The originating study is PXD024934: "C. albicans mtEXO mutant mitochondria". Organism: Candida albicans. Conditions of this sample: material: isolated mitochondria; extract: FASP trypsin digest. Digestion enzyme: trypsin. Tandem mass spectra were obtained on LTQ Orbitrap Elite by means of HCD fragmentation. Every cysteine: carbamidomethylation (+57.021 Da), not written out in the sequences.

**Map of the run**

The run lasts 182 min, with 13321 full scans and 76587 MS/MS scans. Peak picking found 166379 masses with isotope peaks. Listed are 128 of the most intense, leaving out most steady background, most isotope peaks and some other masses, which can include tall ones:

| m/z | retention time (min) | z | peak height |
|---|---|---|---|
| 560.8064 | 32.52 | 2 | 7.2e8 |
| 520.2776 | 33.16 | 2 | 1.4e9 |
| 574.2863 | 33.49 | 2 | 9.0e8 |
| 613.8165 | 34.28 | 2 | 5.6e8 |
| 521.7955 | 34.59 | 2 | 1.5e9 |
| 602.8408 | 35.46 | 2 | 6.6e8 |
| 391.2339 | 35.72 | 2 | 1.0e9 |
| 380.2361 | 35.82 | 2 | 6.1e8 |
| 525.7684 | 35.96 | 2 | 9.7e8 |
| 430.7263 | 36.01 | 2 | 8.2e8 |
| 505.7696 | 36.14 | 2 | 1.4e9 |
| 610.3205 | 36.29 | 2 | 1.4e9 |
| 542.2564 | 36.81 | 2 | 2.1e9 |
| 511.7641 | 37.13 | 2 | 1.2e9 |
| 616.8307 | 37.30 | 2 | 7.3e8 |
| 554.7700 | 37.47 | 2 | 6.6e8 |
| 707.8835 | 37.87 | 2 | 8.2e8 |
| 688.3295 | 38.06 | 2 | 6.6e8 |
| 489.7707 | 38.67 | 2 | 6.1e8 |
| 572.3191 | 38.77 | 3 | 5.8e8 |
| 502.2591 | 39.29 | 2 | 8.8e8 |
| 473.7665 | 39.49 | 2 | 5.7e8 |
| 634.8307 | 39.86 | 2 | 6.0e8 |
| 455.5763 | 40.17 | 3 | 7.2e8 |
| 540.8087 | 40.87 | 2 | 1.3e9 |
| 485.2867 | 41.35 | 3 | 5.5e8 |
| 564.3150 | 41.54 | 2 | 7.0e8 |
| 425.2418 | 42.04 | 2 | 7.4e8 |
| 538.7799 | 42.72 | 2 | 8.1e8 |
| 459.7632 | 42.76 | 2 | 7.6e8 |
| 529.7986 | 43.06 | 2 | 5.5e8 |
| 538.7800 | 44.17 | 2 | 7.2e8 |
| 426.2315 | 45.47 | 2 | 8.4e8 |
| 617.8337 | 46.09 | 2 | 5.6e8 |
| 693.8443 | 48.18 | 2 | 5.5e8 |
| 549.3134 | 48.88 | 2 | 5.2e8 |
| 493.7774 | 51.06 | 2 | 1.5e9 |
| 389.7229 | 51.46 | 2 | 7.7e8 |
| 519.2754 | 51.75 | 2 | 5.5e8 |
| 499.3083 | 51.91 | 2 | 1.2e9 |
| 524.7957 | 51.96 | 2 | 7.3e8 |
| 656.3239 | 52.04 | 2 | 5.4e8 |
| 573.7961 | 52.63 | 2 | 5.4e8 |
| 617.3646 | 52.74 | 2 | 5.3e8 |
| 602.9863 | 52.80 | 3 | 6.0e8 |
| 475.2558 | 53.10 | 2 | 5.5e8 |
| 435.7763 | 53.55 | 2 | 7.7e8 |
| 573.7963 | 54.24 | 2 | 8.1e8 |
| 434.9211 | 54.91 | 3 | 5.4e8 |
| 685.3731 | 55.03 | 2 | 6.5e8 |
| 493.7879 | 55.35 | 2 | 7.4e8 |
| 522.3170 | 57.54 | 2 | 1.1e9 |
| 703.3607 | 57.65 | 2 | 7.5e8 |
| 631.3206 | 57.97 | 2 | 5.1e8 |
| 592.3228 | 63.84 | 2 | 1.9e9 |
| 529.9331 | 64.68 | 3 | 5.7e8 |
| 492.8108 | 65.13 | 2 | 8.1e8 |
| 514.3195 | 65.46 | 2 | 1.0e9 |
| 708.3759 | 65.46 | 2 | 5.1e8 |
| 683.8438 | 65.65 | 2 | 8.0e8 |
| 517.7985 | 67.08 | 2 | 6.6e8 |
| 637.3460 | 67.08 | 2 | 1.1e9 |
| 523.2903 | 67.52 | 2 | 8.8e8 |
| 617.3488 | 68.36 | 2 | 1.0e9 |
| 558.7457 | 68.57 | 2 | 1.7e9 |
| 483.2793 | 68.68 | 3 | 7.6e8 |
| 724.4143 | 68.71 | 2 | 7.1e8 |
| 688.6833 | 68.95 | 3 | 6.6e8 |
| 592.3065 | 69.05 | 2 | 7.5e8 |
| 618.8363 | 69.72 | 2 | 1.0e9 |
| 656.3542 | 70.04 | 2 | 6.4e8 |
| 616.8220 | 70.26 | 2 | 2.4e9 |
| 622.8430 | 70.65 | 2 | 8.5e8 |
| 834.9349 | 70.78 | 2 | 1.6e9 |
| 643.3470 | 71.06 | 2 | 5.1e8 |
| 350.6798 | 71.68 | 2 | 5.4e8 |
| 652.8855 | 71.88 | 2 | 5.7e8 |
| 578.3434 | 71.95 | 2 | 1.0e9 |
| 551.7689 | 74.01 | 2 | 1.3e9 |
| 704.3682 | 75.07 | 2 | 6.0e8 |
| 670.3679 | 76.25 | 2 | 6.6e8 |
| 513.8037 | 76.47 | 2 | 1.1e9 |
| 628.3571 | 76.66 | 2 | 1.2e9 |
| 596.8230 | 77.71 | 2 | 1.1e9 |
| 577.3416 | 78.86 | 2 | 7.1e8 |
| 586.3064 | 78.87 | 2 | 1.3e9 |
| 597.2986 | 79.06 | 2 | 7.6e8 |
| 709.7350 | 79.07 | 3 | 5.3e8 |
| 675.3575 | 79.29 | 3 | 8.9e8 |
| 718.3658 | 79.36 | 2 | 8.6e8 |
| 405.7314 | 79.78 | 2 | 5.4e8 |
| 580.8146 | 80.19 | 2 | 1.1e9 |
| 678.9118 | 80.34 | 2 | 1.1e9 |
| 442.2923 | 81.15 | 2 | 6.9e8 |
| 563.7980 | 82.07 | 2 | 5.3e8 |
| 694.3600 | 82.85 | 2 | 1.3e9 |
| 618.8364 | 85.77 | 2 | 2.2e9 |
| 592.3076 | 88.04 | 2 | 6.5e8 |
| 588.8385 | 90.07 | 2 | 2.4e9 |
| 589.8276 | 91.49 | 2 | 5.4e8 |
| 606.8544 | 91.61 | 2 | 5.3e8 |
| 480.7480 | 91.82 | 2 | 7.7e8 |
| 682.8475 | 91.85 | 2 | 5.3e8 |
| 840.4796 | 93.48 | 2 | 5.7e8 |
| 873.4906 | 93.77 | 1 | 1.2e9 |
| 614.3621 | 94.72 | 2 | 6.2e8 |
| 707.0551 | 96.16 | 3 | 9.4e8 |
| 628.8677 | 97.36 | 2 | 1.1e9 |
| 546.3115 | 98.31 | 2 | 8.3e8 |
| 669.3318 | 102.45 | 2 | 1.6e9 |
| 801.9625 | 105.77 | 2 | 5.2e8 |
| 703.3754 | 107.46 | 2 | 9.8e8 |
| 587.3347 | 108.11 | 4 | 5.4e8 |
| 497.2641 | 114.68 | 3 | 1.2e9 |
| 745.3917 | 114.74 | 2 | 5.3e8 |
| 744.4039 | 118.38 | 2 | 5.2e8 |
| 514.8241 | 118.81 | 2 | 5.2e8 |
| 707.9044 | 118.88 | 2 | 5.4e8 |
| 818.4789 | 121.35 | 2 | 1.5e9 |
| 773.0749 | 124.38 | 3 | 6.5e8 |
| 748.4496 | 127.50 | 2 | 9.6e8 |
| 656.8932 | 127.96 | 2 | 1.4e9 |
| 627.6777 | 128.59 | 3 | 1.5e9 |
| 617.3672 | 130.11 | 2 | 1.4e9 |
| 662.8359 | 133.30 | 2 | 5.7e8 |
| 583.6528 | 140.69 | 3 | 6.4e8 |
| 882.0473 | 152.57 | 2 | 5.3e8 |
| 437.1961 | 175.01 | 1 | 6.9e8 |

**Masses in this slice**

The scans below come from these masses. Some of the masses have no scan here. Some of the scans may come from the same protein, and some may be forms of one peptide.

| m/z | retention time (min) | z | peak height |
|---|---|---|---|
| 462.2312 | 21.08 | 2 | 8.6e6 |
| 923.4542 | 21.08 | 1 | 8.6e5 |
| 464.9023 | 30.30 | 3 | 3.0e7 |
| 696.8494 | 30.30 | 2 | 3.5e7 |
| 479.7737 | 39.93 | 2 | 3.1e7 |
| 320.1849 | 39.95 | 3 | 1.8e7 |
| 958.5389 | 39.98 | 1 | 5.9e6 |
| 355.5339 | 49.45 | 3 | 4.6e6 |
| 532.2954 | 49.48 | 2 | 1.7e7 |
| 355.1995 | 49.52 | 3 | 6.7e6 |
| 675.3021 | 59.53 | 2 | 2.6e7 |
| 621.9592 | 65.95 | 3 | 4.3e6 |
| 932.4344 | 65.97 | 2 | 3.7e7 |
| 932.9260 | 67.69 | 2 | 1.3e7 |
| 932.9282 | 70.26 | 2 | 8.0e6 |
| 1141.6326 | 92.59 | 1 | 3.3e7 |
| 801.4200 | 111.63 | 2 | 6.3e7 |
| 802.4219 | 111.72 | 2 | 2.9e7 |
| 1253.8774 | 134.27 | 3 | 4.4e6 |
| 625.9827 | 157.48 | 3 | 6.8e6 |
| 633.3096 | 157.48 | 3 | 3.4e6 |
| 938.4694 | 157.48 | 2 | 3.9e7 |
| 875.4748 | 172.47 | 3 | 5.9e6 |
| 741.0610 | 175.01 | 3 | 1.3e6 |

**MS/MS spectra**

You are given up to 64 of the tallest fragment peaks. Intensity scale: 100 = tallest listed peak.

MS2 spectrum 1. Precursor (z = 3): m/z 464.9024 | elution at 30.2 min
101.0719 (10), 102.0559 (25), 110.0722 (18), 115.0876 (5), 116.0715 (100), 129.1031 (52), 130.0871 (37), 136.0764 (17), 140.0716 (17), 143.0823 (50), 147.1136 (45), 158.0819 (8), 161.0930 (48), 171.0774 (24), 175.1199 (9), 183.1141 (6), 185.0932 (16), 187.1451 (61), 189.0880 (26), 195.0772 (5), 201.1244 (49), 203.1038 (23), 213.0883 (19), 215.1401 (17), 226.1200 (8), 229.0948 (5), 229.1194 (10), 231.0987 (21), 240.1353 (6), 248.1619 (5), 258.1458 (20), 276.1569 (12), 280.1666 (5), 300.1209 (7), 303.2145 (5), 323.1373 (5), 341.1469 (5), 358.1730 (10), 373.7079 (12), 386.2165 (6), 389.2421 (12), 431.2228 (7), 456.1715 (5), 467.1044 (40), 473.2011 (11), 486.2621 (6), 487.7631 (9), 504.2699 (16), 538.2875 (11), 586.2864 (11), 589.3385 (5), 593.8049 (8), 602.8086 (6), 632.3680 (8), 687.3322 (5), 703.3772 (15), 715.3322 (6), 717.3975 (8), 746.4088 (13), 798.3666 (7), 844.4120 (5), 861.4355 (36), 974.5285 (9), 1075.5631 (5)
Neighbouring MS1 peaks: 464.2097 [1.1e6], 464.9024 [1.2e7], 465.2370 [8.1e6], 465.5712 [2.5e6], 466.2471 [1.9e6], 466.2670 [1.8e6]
What each peak is: 147.1136: y1 +K, 276.1569: y2 +E, 389.2421: y3 +I, 504.2699: y4 +D, 632.3680: y5 +K, 746.4088: y6 +N, 373.7079: y6^2, 861.4355: y7 +D, 431.2228: y7^2, 974.5285: y8 +I, 487.7631: y8^2, 1075.5631: y9 +T, 538.2875: y9^2, 602.8086: y10^2 +E, 189.0880: b2 +ST, 129.1031: y1-18, 130.0871: y1-17, 258.1458: y2-18, 486.2621: y4-18, 844.4120: y7-17, 593.8049: y10-18^2, 171.0774: b2-18, 300.1209: b3-18, 161.0930: a2, 358.1730: internal-DNK, 473.2011: internal-DNKD, 102.0559: Imm-E
Putative peptide: STETIDNKDIEK
P(correct): 0.99

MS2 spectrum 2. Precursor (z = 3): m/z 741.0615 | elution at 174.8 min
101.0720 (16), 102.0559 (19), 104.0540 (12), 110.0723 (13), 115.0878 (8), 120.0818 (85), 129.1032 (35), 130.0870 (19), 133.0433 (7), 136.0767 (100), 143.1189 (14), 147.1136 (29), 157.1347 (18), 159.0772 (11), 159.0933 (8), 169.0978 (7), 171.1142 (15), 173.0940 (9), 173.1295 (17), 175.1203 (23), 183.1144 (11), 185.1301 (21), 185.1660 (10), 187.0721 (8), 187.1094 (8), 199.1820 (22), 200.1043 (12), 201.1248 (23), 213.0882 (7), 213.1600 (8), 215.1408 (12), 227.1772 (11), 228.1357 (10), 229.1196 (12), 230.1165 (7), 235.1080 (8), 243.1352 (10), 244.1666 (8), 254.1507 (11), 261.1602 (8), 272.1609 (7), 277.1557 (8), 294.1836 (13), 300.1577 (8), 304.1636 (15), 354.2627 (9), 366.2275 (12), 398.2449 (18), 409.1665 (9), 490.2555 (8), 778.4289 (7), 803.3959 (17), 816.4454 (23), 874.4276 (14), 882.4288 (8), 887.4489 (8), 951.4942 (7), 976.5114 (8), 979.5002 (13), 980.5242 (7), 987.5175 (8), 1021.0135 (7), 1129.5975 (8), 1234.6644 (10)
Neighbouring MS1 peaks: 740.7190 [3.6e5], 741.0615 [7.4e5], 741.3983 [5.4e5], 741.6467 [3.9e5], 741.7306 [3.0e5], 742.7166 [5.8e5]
What each peak is: 175.1203: y1 +R, 304.1636: y2 +E, 803.3959: y7, 874.4276: y8 +A, 987.5175: y9 +I, 1129.5975: y11 +AA, 816.4454: b7, 979.5002: b8 +Y, 490.2555: b8^2, 1234.6644: b11 +IAA, 398.2449: internal-VALN, 102.0559: Imm-E, 120.0818: Imm-F, 136.0767: Imm-Y
Putative peptide: RFDVALNYIAAIAGDLVDER
P(correct): 0.90

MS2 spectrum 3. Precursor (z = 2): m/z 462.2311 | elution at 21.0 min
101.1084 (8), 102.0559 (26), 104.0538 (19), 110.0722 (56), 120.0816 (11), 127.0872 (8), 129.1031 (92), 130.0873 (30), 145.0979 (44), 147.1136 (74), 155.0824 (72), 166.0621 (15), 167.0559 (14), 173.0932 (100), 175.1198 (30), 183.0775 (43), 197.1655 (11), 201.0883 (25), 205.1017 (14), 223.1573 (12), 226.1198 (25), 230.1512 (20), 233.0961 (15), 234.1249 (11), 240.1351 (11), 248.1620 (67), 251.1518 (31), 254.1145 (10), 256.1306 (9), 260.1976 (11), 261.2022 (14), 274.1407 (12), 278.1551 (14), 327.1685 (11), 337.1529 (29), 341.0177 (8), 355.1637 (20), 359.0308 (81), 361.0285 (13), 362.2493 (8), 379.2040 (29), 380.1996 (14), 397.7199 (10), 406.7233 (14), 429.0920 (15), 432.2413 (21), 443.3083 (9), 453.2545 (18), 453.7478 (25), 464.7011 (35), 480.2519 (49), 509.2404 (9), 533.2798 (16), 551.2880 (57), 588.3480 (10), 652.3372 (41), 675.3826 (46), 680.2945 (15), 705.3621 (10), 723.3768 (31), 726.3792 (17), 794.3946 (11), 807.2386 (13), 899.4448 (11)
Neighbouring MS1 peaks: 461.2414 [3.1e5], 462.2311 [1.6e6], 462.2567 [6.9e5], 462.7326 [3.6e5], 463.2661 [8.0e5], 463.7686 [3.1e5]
What each peak is: 147.1136: y1 +K, 248.1620: y2 +T, 379.2040: y3 +M, 480.2519: y4 +T, 551.2880: y5 +A, 652.3372: y6 +T, 723.3768: y7 +A, 201.0883: b2 +EA, 129.1031: y1-18, 130.0873: y1-17, 230.1512: y2-18, 533.2798: y5-18, 705.3621: y7-18, 183.0775: b2-18, 254.1145: b3-18, 355.1637: b4-18, 102.0559: a1, 173.0932: a2, 205.1017: internal-TM-28, 233.0961: internal-TM, 256.1306: internal-TAT-18, 274.1407: internal-TAT, 101.1084: Imm-K, 104.0538: Imm-M
Putative peptide: EAATATMTK
P(correct): 0.99

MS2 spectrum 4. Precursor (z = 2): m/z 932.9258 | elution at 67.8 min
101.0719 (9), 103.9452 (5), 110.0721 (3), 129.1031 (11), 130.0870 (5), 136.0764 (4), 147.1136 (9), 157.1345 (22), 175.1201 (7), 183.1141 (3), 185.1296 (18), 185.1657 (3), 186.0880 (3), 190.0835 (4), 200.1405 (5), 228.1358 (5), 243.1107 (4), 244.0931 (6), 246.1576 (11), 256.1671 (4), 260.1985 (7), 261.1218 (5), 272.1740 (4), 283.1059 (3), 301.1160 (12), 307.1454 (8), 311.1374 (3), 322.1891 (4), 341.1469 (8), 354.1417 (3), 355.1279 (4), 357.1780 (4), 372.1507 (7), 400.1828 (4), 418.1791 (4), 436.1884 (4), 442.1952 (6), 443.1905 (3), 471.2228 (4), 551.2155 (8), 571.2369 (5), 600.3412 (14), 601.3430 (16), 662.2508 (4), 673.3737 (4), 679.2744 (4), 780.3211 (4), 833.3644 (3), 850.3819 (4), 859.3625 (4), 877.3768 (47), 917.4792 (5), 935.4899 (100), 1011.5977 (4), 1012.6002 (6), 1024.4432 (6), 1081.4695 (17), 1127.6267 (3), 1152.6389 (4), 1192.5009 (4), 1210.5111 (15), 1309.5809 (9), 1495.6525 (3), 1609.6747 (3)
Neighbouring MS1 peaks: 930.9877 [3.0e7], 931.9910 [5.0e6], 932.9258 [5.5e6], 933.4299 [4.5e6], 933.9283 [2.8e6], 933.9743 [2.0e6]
What each peak is: 147.1136: y1 +K, 307.1454: y2 +C, 436.1884: y3 +E, 551.2155: y4 +D, 679.2744: y5 +Q, 780.3211: y6 +T, 877.3768: y7 +P, 1024.4432: y8 +F, 1081.4695: y9 +G, 1210.5111: y10 +E, 1309.5809: y11 +V, 1609.6747: y14 +N(+0.98)GQ, 185.1296: b2 +AI, 256.1671: b3 +A, 129.1031: y1-18, 130.0870: y1-17, 418.1791: y3-18, 662.2508: y5-17, 859.3625: y7-18, 1192.5009: y10-18, 157.1345: a2, 244.0931: internal-AN(+0.98)G, 301.1160: internal-N(+0.98)GQ, 357.1780: internal-QVE, 372.1507: internal-AN(+0.98)GQ, 400.1828: internal-N(+0.98)GQV, 442.1952: internal-PTQD, 571.2369: internal-PTQDE, 101.0719: Imm-Q
Putative peptide: AIAN(+0.98)GQVEGFPTQDECK
P(correct): 0.75
Alternatives: AIANGQ(+0.98)VEGFPTQDECK, probability 0.25
The doubt is over which residue is modified.

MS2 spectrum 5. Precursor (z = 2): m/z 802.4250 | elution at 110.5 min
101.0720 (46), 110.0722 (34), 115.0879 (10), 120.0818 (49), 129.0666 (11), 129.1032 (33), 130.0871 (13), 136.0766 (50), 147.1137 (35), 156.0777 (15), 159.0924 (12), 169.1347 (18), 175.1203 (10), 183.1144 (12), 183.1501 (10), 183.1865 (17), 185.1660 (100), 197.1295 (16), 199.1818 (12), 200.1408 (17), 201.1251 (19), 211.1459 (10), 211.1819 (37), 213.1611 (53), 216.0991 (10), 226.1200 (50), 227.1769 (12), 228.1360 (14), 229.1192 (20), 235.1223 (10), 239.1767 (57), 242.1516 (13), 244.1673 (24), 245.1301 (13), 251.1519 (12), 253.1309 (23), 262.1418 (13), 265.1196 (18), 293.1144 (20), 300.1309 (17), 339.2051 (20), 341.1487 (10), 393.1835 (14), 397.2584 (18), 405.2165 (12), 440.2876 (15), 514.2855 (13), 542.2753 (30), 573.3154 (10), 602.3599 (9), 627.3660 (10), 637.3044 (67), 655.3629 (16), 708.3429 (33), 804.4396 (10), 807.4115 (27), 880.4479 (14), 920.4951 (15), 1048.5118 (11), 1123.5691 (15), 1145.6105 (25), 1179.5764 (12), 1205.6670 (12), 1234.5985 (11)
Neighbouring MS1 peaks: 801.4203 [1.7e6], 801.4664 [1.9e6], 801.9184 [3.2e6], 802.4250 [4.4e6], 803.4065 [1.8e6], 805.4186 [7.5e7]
What each peak is: 147.1137: y1 +K, 262.1418: y2 +D, 393.1835: y3 +M, 637.3044: y5 +PF, 708.3429: y6 +A, 807.4115: y7 +V, 920.4951: y8 +I, 1145.6105: y10 +PQ, 213.1611: b2 +LV, 129.1032: y1-18, 130.0871: y1-17, 185.1660: a2, 339.2051: internal-PQI, 341.1487: internal-DPQ, 101.0720: Imm-Q, 120.0818: Imm-F
Putative peptide: LVEDPQIVAPFMDK as its M+2 isotope
P(correct): 0.99

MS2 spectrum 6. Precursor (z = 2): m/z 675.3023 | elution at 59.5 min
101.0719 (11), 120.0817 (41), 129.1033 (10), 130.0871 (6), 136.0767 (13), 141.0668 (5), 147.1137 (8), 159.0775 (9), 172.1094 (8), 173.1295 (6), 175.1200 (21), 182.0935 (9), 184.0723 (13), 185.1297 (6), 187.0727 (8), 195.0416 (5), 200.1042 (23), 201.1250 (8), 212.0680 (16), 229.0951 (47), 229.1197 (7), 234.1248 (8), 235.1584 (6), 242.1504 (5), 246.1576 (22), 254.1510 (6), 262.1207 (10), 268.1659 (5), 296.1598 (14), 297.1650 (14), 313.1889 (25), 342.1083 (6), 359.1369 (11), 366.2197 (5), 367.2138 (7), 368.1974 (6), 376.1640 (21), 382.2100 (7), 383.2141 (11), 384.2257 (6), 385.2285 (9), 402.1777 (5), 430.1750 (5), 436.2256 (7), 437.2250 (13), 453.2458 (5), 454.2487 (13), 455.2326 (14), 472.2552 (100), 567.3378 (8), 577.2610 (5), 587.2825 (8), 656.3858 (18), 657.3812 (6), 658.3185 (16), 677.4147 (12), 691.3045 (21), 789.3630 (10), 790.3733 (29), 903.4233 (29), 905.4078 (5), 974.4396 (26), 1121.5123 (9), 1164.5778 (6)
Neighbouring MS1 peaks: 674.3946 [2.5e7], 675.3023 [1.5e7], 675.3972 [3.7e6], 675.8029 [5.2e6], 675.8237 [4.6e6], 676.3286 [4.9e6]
What each peak is: 175.1200: y1 +R, 246.1576: y2 +A, 472.2552: y4 +PE, 587.2825: y5 +D, 658.3185: y6 +A, 789.3630: y7 +M, 974.4396: y9 +AN, 1121.5123: y10 +F, 229.0951: b2 +NN, 376.1640: b3 +F, 454.2487: y4-18, 455.2326: y4-17, 212.0680: b2-17, 359.1369: b3-17, 430.1750: b4-17, 159.0775: internal-AD-28, 187.0727: internal-AD, 234.1248: internal-NF-28, 262.1207: internal-NF, 120.0817: Imm-F
Putative peptide: NNFANMADPEAR
P(correct): 0.99

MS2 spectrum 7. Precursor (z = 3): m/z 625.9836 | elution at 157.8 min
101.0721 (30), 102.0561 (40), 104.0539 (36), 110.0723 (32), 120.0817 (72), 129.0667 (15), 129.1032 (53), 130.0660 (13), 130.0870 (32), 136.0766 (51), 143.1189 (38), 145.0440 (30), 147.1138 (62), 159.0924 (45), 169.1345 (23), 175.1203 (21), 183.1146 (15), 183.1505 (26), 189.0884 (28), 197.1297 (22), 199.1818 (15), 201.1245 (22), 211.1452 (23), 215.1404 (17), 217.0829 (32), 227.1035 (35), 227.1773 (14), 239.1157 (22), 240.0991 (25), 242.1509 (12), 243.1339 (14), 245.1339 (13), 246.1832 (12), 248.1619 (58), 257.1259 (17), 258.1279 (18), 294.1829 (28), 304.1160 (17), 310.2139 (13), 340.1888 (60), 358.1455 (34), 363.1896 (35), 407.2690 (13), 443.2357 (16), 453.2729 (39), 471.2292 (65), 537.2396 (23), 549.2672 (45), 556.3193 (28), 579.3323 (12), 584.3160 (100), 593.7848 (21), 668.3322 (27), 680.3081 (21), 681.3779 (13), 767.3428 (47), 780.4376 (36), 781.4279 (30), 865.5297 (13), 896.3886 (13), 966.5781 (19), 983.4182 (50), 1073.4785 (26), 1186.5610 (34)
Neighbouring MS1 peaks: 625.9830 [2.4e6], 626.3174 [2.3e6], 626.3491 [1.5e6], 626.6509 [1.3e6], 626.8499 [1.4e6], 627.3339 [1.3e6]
What each peak is: 147.1138: y1 +K, 248.1619: y2 +T, 363.1896: y3 +D, 549.2672: y4 +W, 680.3081: y5 +M, 767.3428: y6 +S, 896.3886: y7 +E, 983.4182: y8 +S, 358.1455: b3 +MPE, 471.2292: b4 +L, 584.3160: b5 +I, 780.4376: b7 +PV, 129.1032: y1-18, 130.0870: y1-17, 443.2357: a4, 556.3193: a5, 304.1160: internal-SES, 310.2139: internal-IPV, 340.1888: internal-PEL, 453.2729: internal-PELI, 102.0561: Imm-E, 104.0539: Imm-M, 159.0924: Imm-W
Putative peptide: MPELIPVLSESMWDTK
P(correct): 0.99

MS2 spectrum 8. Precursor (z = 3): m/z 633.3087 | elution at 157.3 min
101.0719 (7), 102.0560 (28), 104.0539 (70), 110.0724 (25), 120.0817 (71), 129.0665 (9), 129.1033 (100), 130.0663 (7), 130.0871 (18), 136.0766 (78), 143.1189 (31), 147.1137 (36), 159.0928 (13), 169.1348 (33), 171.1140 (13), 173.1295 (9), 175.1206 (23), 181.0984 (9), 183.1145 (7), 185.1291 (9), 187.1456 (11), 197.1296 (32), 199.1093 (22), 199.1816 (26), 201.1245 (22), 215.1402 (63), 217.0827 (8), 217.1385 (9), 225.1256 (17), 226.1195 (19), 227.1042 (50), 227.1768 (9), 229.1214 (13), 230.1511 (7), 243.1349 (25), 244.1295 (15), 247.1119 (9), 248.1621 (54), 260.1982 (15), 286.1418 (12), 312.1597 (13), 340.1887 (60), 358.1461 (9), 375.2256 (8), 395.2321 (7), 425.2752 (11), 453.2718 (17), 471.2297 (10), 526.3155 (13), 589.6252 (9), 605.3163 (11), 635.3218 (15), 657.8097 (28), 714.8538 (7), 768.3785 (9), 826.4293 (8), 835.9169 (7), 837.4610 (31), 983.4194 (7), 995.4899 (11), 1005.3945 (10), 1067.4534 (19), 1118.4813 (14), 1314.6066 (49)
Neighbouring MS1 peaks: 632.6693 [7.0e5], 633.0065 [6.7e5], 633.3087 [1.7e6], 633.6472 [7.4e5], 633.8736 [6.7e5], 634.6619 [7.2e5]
What each peak is: 147.1137: y1 +K, 248.1621: y2 +T, 1005.3945: y8, 1118.4813: y9 +L, 1314.6066: y11 +PV, 657.8097: y11^2, 358.1461: b3 +MPE, 471.2297: b4 +L, 129.1033: y1-18, 130.0871: y1-17, 230.1511: y2-18, 340.1887: internal-PEL, 453.2718: internal-PELI, 102.0560: Imm-E, 104.0539: Imm-M, 159.0928: Imm-W
Putative peptide: MPELIPVLSESMWDTK with a sodium ion in place of a proton (+21.982 Da); the site is not settled
P(correct): 0.40

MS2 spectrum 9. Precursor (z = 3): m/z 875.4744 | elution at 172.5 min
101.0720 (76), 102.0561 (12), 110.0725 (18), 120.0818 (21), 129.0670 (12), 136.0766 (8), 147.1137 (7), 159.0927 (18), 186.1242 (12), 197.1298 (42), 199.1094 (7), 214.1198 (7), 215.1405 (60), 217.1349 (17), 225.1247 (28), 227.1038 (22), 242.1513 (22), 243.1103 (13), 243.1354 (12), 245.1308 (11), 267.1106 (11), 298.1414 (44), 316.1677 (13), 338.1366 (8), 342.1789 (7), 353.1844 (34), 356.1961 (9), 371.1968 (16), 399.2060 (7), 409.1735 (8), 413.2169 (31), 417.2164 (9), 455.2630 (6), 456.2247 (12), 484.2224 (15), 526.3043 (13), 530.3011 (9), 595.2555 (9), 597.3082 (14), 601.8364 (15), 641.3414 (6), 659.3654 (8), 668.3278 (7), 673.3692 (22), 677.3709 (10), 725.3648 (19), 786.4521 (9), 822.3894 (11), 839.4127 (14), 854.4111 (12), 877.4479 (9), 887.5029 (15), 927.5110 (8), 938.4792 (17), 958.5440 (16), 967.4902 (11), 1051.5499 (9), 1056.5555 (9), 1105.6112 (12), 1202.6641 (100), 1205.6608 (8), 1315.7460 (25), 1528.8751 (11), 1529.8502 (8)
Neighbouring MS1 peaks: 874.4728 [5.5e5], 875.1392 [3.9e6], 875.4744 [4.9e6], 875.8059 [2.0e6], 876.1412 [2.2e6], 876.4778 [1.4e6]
What each peak is: 147.1137: y1 +K, 413.2169: y3 +HE, 526.3043: y4 +L, 673.3692: y5 +F, 786.4521: y6 +I, 887.5029: y7 +T, 958.5440: y8 +A, 1105.6112: y9 +F, 1202.6641: y10 +P, 601.8364: y10^2, 1315.7460: y11 +L, 1528.8751: y13 +NV, 243.1354: b2 +EI, 371.1968: b3 +Q, 668.3278: b6 +PEA, 854.4111: b7 +W, 967.4902: b8 +L, 225.1247: b2-18, 353.1844: b3-18, 102.0561: a1, 215.1405: a2, 186.1242: internal-NV-28, 199.1094: internal-PE-28, 214.1198: internal-NV, 217.1349: internal-PF-28, 227.1038: internal-PE, 242.1513: internal-IQ, 243.1103: internal-QN, 245.1308: internal-PF, 267.1106: internal-HE, 298.1414: internal-PEA, 316.1677: internal-PFA, 342.1789: internal-QNV, 356.1961: internal-LQN, 417.2164: internal-PFAT, 455.2630: internal-LQNV, 484.2224: internal-PEAW, 530.3011: internal-PFATI, 597.3082: internal-PEAWL, 677.3709: internal-PFATIF, 725.3648: internal-PEAWLQ, 101.0720: Imm-Q, 110.0725: Imm-H, 120.0818: Imm-F, 159.0927: Imm-W
Putative peptide: EIQPEAWLQNVLPFATIFLHEK as its M+1 isotope
P(correct): 0.95

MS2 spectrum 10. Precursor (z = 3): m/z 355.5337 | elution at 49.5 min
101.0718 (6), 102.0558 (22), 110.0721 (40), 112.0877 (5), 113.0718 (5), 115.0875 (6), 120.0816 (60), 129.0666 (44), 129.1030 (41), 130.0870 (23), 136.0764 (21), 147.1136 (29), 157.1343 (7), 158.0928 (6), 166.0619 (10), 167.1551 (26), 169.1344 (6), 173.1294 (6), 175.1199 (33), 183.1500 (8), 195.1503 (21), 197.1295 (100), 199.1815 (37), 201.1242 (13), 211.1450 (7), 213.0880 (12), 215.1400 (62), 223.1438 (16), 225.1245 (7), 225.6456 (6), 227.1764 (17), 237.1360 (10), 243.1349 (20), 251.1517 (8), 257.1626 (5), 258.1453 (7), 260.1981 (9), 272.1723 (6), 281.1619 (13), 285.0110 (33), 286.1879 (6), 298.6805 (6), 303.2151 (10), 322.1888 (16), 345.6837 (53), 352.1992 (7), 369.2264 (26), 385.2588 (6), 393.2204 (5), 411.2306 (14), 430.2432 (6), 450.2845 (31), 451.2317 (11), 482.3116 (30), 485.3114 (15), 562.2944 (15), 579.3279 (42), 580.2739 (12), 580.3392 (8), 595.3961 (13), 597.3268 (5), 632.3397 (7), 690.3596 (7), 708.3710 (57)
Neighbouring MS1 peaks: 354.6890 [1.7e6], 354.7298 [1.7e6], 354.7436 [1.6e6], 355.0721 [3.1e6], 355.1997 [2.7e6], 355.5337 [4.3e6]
What each peak is: 147.1136: y1 +K, 303.2151: y2 +R, 450.2845: y3 +F, 225.6456: y3^2, 579.3279: y4 +E, 708.3710: y5 +E, 411.2306: y6^2 +I, 243.1349: b2 +EI, 129.1030: y1-18, 130.0870: y1-17, 286.1879: y2-17, 281.1619: y4-18^2, 690.3596: y5-18, 345.6837: y5-18^2, 225.1245: b2-18, 102.0558: a1, 215.1400: a2, 112.0877: Imm-R-17, 120.0816: Imm-F
Putative peptide: EIIEEFRK as its M+1 isotope
P(correct): 0.99

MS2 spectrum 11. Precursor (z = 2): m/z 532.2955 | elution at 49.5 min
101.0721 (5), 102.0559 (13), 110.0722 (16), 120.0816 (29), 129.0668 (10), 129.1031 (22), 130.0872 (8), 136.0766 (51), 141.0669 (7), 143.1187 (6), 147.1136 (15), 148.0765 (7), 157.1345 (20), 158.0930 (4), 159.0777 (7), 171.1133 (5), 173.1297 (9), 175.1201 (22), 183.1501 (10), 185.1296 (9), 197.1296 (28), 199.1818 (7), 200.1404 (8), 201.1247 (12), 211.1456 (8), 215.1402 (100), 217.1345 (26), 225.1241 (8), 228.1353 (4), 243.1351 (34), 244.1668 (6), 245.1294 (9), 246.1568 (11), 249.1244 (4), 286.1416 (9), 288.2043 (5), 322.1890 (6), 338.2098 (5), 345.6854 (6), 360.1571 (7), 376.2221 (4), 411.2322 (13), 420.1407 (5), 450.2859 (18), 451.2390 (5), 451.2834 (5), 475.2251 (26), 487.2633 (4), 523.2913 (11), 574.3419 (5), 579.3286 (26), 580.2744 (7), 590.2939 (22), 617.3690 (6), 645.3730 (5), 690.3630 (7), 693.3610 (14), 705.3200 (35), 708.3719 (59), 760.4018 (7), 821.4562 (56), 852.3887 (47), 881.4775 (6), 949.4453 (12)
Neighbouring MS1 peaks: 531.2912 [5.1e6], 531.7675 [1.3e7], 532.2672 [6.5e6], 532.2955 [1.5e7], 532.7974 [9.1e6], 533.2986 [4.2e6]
What each peak is: 147.1136: y1 +K, 450.2859: y3 +FR, 579.3286: y4 +E, 708.3719: y5 +E, 821.4562: y6 +I, 411.2322: y6^2, 243.1351: b2 +EI, 129.1031: y1-18, 130.0872: y1-17, 690.3630: y5-18, 345.6854: y5-18^2, 225.1241: b2-18, 338.2098: b3-18, 102.0559: a1, 215.1402: a2, 523.2913: precursor-18^2, 120.0816: Imm-F
Putative peptide: EIIEEFRK
P(correct): 0.99
Apparently also in the isolation window: LPFDSQEAR, 2+, precursor 531.77. Ions: 175.1201: y1, 211.1456: b2, 246.1568: y2, 590.2939: y5, 705.3200: y6, 852.3887: y7, 949.4453: y8

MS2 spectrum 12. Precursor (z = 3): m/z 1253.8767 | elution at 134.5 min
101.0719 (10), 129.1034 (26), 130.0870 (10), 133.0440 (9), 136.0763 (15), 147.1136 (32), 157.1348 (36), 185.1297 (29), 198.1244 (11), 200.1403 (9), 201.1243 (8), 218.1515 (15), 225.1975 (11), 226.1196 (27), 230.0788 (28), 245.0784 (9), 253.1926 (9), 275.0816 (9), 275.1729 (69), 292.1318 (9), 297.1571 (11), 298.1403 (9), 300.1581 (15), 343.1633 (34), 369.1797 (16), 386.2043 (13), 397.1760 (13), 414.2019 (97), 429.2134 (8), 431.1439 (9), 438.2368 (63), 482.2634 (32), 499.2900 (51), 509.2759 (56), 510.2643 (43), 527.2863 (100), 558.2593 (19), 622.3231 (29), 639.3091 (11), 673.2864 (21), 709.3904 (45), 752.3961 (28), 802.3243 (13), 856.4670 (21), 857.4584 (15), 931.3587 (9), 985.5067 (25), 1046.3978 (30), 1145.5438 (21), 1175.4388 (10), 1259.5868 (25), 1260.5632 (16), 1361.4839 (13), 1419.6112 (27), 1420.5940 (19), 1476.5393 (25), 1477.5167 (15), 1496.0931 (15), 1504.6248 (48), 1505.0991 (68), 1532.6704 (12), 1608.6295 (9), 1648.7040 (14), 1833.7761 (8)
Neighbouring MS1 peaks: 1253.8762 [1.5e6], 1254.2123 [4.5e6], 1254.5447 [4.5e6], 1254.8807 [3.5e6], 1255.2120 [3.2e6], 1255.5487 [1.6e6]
What each peak is: 147.1136: y1 +K, 218.1515: y2 +A, 275.1729: y3 +G, 438.2368: y4 +Y, 509.2759: y5 +A, 709.3904: y7 +SL, 856.4670: y8 +F, 985.5067: y9 +E, 1145.5438: y10 +C, 1259.5868: y11 +N, 1419.6112: y12 +C, 1833.7761: y16, 1504.6248: y26^2, 185.1297: b2 +AI, 300.1581: b3 +D, 414.2019: b4 +N, 527.2863: b5 +I, 752.3961: b7 +PQ, 129.1034: y1-18, 130.0870: y1-17, 200.1403: y2-18, 201.1243: y2-17, 1496.0931: y26-17^2, 397.1760: b4-17, 510.2643: b5-17, 157.1348: a2, 386.2043: a4, 499.2900: a5, 198.1244: internal-PQ-28, 226.1196: internal-PQ, 230.0788: internal-DN, 245.0784: internal-ED, 275.0816: internal-CN, 292.1318: internal-AYG, 343.1633: internal-IDN, 429.2134: internal-PPSF, 431.1439: internal-EDEG, 558.2593: internal-PPSFE, 673.2864: internal-PPSFED, 101.0719: Imm-Q, 133.0440: Imm-C(cam), 136.0763: Imm-Y
Putative peptide: AIDNIPQPPSFEDEEDEGEDLCNCEFSLAYGAK
P(correct): 0.99

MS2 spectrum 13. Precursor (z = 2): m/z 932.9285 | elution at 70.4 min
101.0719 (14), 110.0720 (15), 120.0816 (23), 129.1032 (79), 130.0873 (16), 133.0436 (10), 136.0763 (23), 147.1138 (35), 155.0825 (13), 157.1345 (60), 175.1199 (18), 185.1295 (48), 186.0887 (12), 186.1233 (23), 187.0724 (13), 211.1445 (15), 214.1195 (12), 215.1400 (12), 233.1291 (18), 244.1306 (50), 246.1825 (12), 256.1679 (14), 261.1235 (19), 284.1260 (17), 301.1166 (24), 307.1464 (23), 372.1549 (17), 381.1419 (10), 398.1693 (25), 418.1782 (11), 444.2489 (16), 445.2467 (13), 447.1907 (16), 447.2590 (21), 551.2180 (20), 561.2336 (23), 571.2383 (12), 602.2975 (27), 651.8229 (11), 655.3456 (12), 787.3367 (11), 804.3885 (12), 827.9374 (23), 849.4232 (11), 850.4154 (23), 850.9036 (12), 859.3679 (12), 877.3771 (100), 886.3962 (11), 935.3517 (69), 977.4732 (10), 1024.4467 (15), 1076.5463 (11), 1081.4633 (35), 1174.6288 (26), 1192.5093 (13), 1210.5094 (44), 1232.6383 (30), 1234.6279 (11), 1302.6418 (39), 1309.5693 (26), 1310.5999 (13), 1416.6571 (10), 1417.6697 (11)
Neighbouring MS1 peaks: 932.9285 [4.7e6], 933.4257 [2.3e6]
What each peak is: 147.1138: y1 +K, 307.1464: y2 +C, 551.2180: y4 +DE, 877.3771: y7 +PTQ, 1024.4467: y8 +F, 1081.4633: y9 +G, 1210.5094: y10 +E, 1309.5693: y11 +V, 185.1295: b2 +AI, 256.1679: b3 +A, 655.3456: b7, 129.1032: y1-18, 130.0873: y1-17, 418.1782: y3-18, 859.3679: y7-18, 1192.5093: y10-18, 157.1345: a2, 301.1166: internal-N(+0.98)GQ, 372.1549: internal-AN(+0.98)GQ, 571.2383: internal-PTQDE, 101.0719: Imm-Q, 120.0816: Imm-F, 133.0436: Imm-C(cam)
Putative peptide: AIAN(+0.98)GQVEGFPTQDECK
P(correct): 0.95

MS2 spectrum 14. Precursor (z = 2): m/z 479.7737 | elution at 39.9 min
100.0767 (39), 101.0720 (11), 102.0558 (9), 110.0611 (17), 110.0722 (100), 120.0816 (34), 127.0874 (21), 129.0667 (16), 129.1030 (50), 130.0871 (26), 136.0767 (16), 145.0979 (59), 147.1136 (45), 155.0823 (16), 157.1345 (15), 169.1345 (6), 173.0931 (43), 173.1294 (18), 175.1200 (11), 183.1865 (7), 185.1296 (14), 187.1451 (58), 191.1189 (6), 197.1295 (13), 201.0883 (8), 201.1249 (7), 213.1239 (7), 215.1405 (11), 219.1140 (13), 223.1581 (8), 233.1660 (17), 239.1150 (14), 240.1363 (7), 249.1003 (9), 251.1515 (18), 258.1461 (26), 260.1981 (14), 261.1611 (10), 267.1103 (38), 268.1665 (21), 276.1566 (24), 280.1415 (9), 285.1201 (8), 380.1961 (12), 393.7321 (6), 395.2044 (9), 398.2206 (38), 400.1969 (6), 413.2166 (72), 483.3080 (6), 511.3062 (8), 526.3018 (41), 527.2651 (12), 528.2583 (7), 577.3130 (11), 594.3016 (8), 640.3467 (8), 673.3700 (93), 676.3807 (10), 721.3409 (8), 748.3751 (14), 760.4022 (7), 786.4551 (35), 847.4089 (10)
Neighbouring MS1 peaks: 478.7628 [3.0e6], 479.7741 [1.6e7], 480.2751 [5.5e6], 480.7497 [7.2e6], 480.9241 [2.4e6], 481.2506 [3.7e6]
What each peak is: 147.1136: y1 +K, 276.1566: y2 +E, 413.2166: y3 +H, 526.3018: y4 +L, 673.3700: y5 +F, 786.4551: y6 +I, 393.7321: y6^2, 173.0931: b2 +AT, 129.1030: y1-18, 130.0871: y1-17, 258.1461: y2-18, 395.2044: y3-18, 155.0823: b2-18, 268.1665: b3-18, 145.0979: a2, 187.1451: internal-TI-28, 197.1295: internal-TI-18, 215.1405: internal-TI, 223.1581: internal-LH-28, 233.1660: internal-IF-28, 239.1150: internal-HE-28, 249.1003: internal-HE-18, 251.1515: internal-LH, 261.1611: internal-IF, 267.1103: internal-HE, 380.1961: internal-LHE, 398.2206: internal-FLH, 511.3062: internal-IFLH, 527.2651: internal-FLHE, 102.0558: Imm-E, 110.0722: Imm-H, 120.0816: Imm-F
Putative peptide: ATIFLHEK
P(correct): 0.99

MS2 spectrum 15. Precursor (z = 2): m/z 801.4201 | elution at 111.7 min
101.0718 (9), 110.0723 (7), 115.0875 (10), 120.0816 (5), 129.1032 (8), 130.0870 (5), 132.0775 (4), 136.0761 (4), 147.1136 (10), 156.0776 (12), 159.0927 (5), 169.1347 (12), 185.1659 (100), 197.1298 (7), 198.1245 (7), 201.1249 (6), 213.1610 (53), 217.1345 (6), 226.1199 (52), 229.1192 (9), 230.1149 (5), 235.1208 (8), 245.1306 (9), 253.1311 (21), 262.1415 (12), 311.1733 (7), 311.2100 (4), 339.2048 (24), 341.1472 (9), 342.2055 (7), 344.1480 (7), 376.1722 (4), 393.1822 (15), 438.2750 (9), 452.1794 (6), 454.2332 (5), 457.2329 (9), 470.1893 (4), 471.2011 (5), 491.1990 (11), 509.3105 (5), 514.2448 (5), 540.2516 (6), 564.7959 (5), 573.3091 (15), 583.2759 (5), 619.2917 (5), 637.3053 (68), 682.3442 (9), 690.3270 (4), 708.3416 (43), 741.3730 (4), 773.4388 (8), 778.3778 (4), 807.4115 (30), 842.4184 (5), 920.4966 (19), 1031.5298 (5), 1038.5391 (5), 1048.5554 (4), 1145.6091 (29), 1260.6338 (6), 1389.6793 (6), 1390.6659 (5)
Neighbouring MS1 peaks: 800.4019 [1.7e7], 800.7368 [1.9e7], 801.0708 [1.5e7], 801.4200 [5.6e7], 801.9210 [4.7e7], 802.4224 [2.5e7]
What each peak is: 147.1136: y1 +K, 262.1415: y2 +D, 393.1822: y3 +M, 540.2516: y4 +F, 637.3053: y5 +P, 708.3416: y6 +A, 807.4115: y7 +V, 920.4966: y8 +I, 1048.5554: y9 +Q, 1145.6091: y10 +P, 573.3091: y10^2, 1260.6338: y11 +D, 1389.6793: y12 +E, 213.1610: b2 +LV, 342.2055: b3 +E, 457.2329: b4 +D, 682.3442: b6 +PQ, 129.1032: y1-18, 130.0870: y1-17, 619.2917: y5-18, 690.3270: y6-18, 1031.5298: y9-17, 564.7959: y10-17^2, 185.1659: a2, 198.1245: internal-PQ-28, 201.1249: internal-VE-28, 217.1345: internal-PF-28, 226.1199: internal-PQ, 229.1192: internal-VE, 245.1306: internal-PF, 339.2048: internal-PQI, 341.1472: internal-DPQ, 344.1480: internal-VED, 376.1722: internal-PFM, 438.2750: internal-PQIV, 454.2332: internal-DPQI, 470.1893: internal-EDPQ, 491.1990: internal-PFMD, 509.3105: internal-PQIVA, 101.0718: Imm-Q, 120.0816: Imm-F
Putative peptide: LVEDPQIVAPFMDK
P(correct): 0.99

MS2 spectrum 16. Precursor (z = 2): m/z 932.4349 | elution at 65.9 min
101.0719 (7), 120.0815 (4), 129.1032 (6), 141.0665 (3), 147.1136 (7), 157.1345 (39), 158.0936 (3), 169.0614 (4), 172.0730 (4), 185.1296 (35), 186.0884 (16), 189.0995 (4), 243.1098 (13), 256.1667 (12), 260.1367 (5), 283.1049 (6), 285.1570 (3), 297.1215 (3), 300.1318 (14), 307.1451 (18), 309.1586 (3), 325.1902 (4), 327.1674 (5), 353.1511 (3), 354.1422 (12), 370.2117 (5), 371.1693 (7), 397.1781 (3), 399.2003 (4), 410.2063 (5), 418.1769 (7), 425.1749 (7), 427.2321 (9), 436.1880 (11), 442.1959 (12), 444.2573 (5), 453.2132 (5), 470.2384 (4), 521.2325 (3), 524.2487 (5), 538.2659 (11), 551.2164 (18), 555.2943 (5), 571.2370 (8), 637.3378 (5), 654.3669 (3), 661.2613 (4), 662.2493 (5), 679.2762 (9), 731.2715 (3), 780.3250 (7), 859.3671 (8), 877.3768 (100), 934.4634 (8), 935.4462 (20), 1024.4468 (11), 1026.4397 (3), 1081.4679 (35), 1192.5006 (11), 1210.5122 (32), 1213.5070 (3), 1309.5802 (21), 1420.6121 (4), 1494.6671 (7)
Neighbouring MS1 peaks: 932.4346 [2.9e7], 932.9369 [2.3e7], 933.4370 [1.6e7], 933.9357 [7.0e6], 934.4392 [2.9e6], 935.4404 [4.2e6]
Compared with scan 13, this peptide measures about 0.99 Da lighter. Recurring here: scan 13's y1, y2, y4, y7, y8, y9, y10 and y11. Shifted by that mass: scan 13's b7 to 654.3669.
What each peak is: 147.1136: y1 +K, 307.1451: y2 +C, 436.1880: y3 +E, 551.2164: y4 +D, 679.2762: y5 +Q, 780.3250: y6 +T, 877.3768: y7 +P, 1024.4468: y8 +F, 1081.4679: y9 +G, 1210.5122: y10 +E, 1309.5802: y11 +V, 1494.6671: y13 +GQ, 185.1296: b2 +AI, 256.1667: b3 +A, 370.2117: b4 +N, 427.2321: b5 +G, 555.2943: b6 +Q, 654.3669: b7 +V, 129.1032: y1-18, 418.1769: y3-18, 661.2613: y5-18, 662.2493: y5-17, 859.3671: y7-18, 1192.5006: y10-18, 1420.6121: y12-17, 410.2063: b5-17, 538.2659: b6-17, 637.3378: b7-17, 157.1345: a2, 158.0936: internal-AN-28, 172.0730: internal-NG, 186.0884: internal-AN, 243.1098: internal-ANG, 285.1570: internal-GQV, 300.1318: internal-NGQ, 309.1586: internal-PTQ-18, 327.1674: internal-PTQ, 371.1693: internal-ANGQ, 399.2003: internal-NGQV, 442.1959: internal-PTQD, 571.2370: internal-PTQDE, 731.2715: internal-PTQDEC, 101.0719: Imm-Q, 120.0815: Imm-F
Putative peptide: AIANGQVEGFPTQDECK
P(correct): 0.99

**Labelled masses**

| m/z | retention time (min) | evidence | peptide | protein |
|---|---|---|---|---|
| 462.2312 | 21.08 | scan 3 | EAATATMTK | CEF3 |
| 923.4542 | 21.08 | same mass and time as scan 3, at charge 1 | EAATATMTK | CEF3 |
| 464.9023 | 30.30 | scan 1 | STETIDNKDIEK | CEF3 |
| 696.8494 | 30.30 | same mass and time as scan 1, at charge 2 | STETIDNKDIEK | CEF3 |
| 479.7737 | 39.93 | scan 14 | ATIFLHEK | CEF3 |
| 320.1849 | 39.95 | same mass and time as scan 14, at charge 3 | ATIFLHEK | CEF3 |
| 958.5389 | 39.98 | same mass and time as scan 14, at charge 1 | ATIFLHEK | CEF3 |
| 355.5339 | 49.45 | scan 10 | EIIEEFRK as its M+1 isotope | CEF3 |
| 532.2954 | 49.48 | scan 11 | EIIEEFRK | CEF3 |
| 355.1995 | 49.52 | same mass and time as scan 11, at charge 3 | EIIEEFRK | CEF3 |
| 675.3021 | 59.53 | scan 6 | NNFANMADPEAR | CEF3 |
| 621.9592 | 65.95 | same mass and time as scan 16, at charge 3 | AIANGQVEGFPTQDECK | CEF3 |
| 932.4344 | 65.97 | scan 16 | AIANGQVEGFPTQDECK | CEF3 |
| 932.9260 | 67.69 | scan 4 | AIAN(+0.98)GQVEGFPTQDECK (site uncertain) | CEF3 |
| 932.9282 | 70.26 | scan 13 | AIAN(+0.98)GQVEGFPTQDECK | CEF3 |
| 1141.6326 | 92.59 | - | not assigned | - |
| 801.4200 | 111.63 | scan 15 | LVEDPQIVAPFMDK | CEF3 |
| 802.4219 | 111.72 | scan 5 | LVEDPQIVAPFMDK as its M+2 isotope | CEF3 |
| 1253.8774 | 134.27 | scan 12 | AIDNIPQPPSFEDEEDEGEDLCNCEFSLAYGAK | CEF3 |
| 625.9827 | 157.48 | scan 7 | MPELIPVLSESMWDTK | CEF3 |
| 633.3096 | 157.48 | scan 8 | MPELIPVLSESMWDTK with a sodium ion in place of a proton (+21.982 Da) (unlocalised) (only a guess) | CEF3, if the peptide is right |
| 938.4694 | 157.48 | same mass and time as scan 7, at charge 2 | MPELIPVLSESMWDTK | CEF3 |
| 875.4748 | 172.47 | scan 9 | EIQPEAWLQNVLPFATIFLHEK as its M+1 isotope | CEF3 |
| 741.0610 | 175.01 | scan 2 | RFDVALNYIAAIAGDLVDER | CEF3 |

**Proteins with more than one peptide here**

- Scans 1, 2, 3, 4, 5, 6, 7, 9, 10, 11, 12, 13, 14, 15 and 16: 11 peptides of Elongation factor 3 (CEF3, P25997). These scans cover residues 171-186, 191-211, 279-292, 299-310, 360-401, 405-412, 414-446 and 478-494 of its 1050 residues. Scan 8 may belong here too.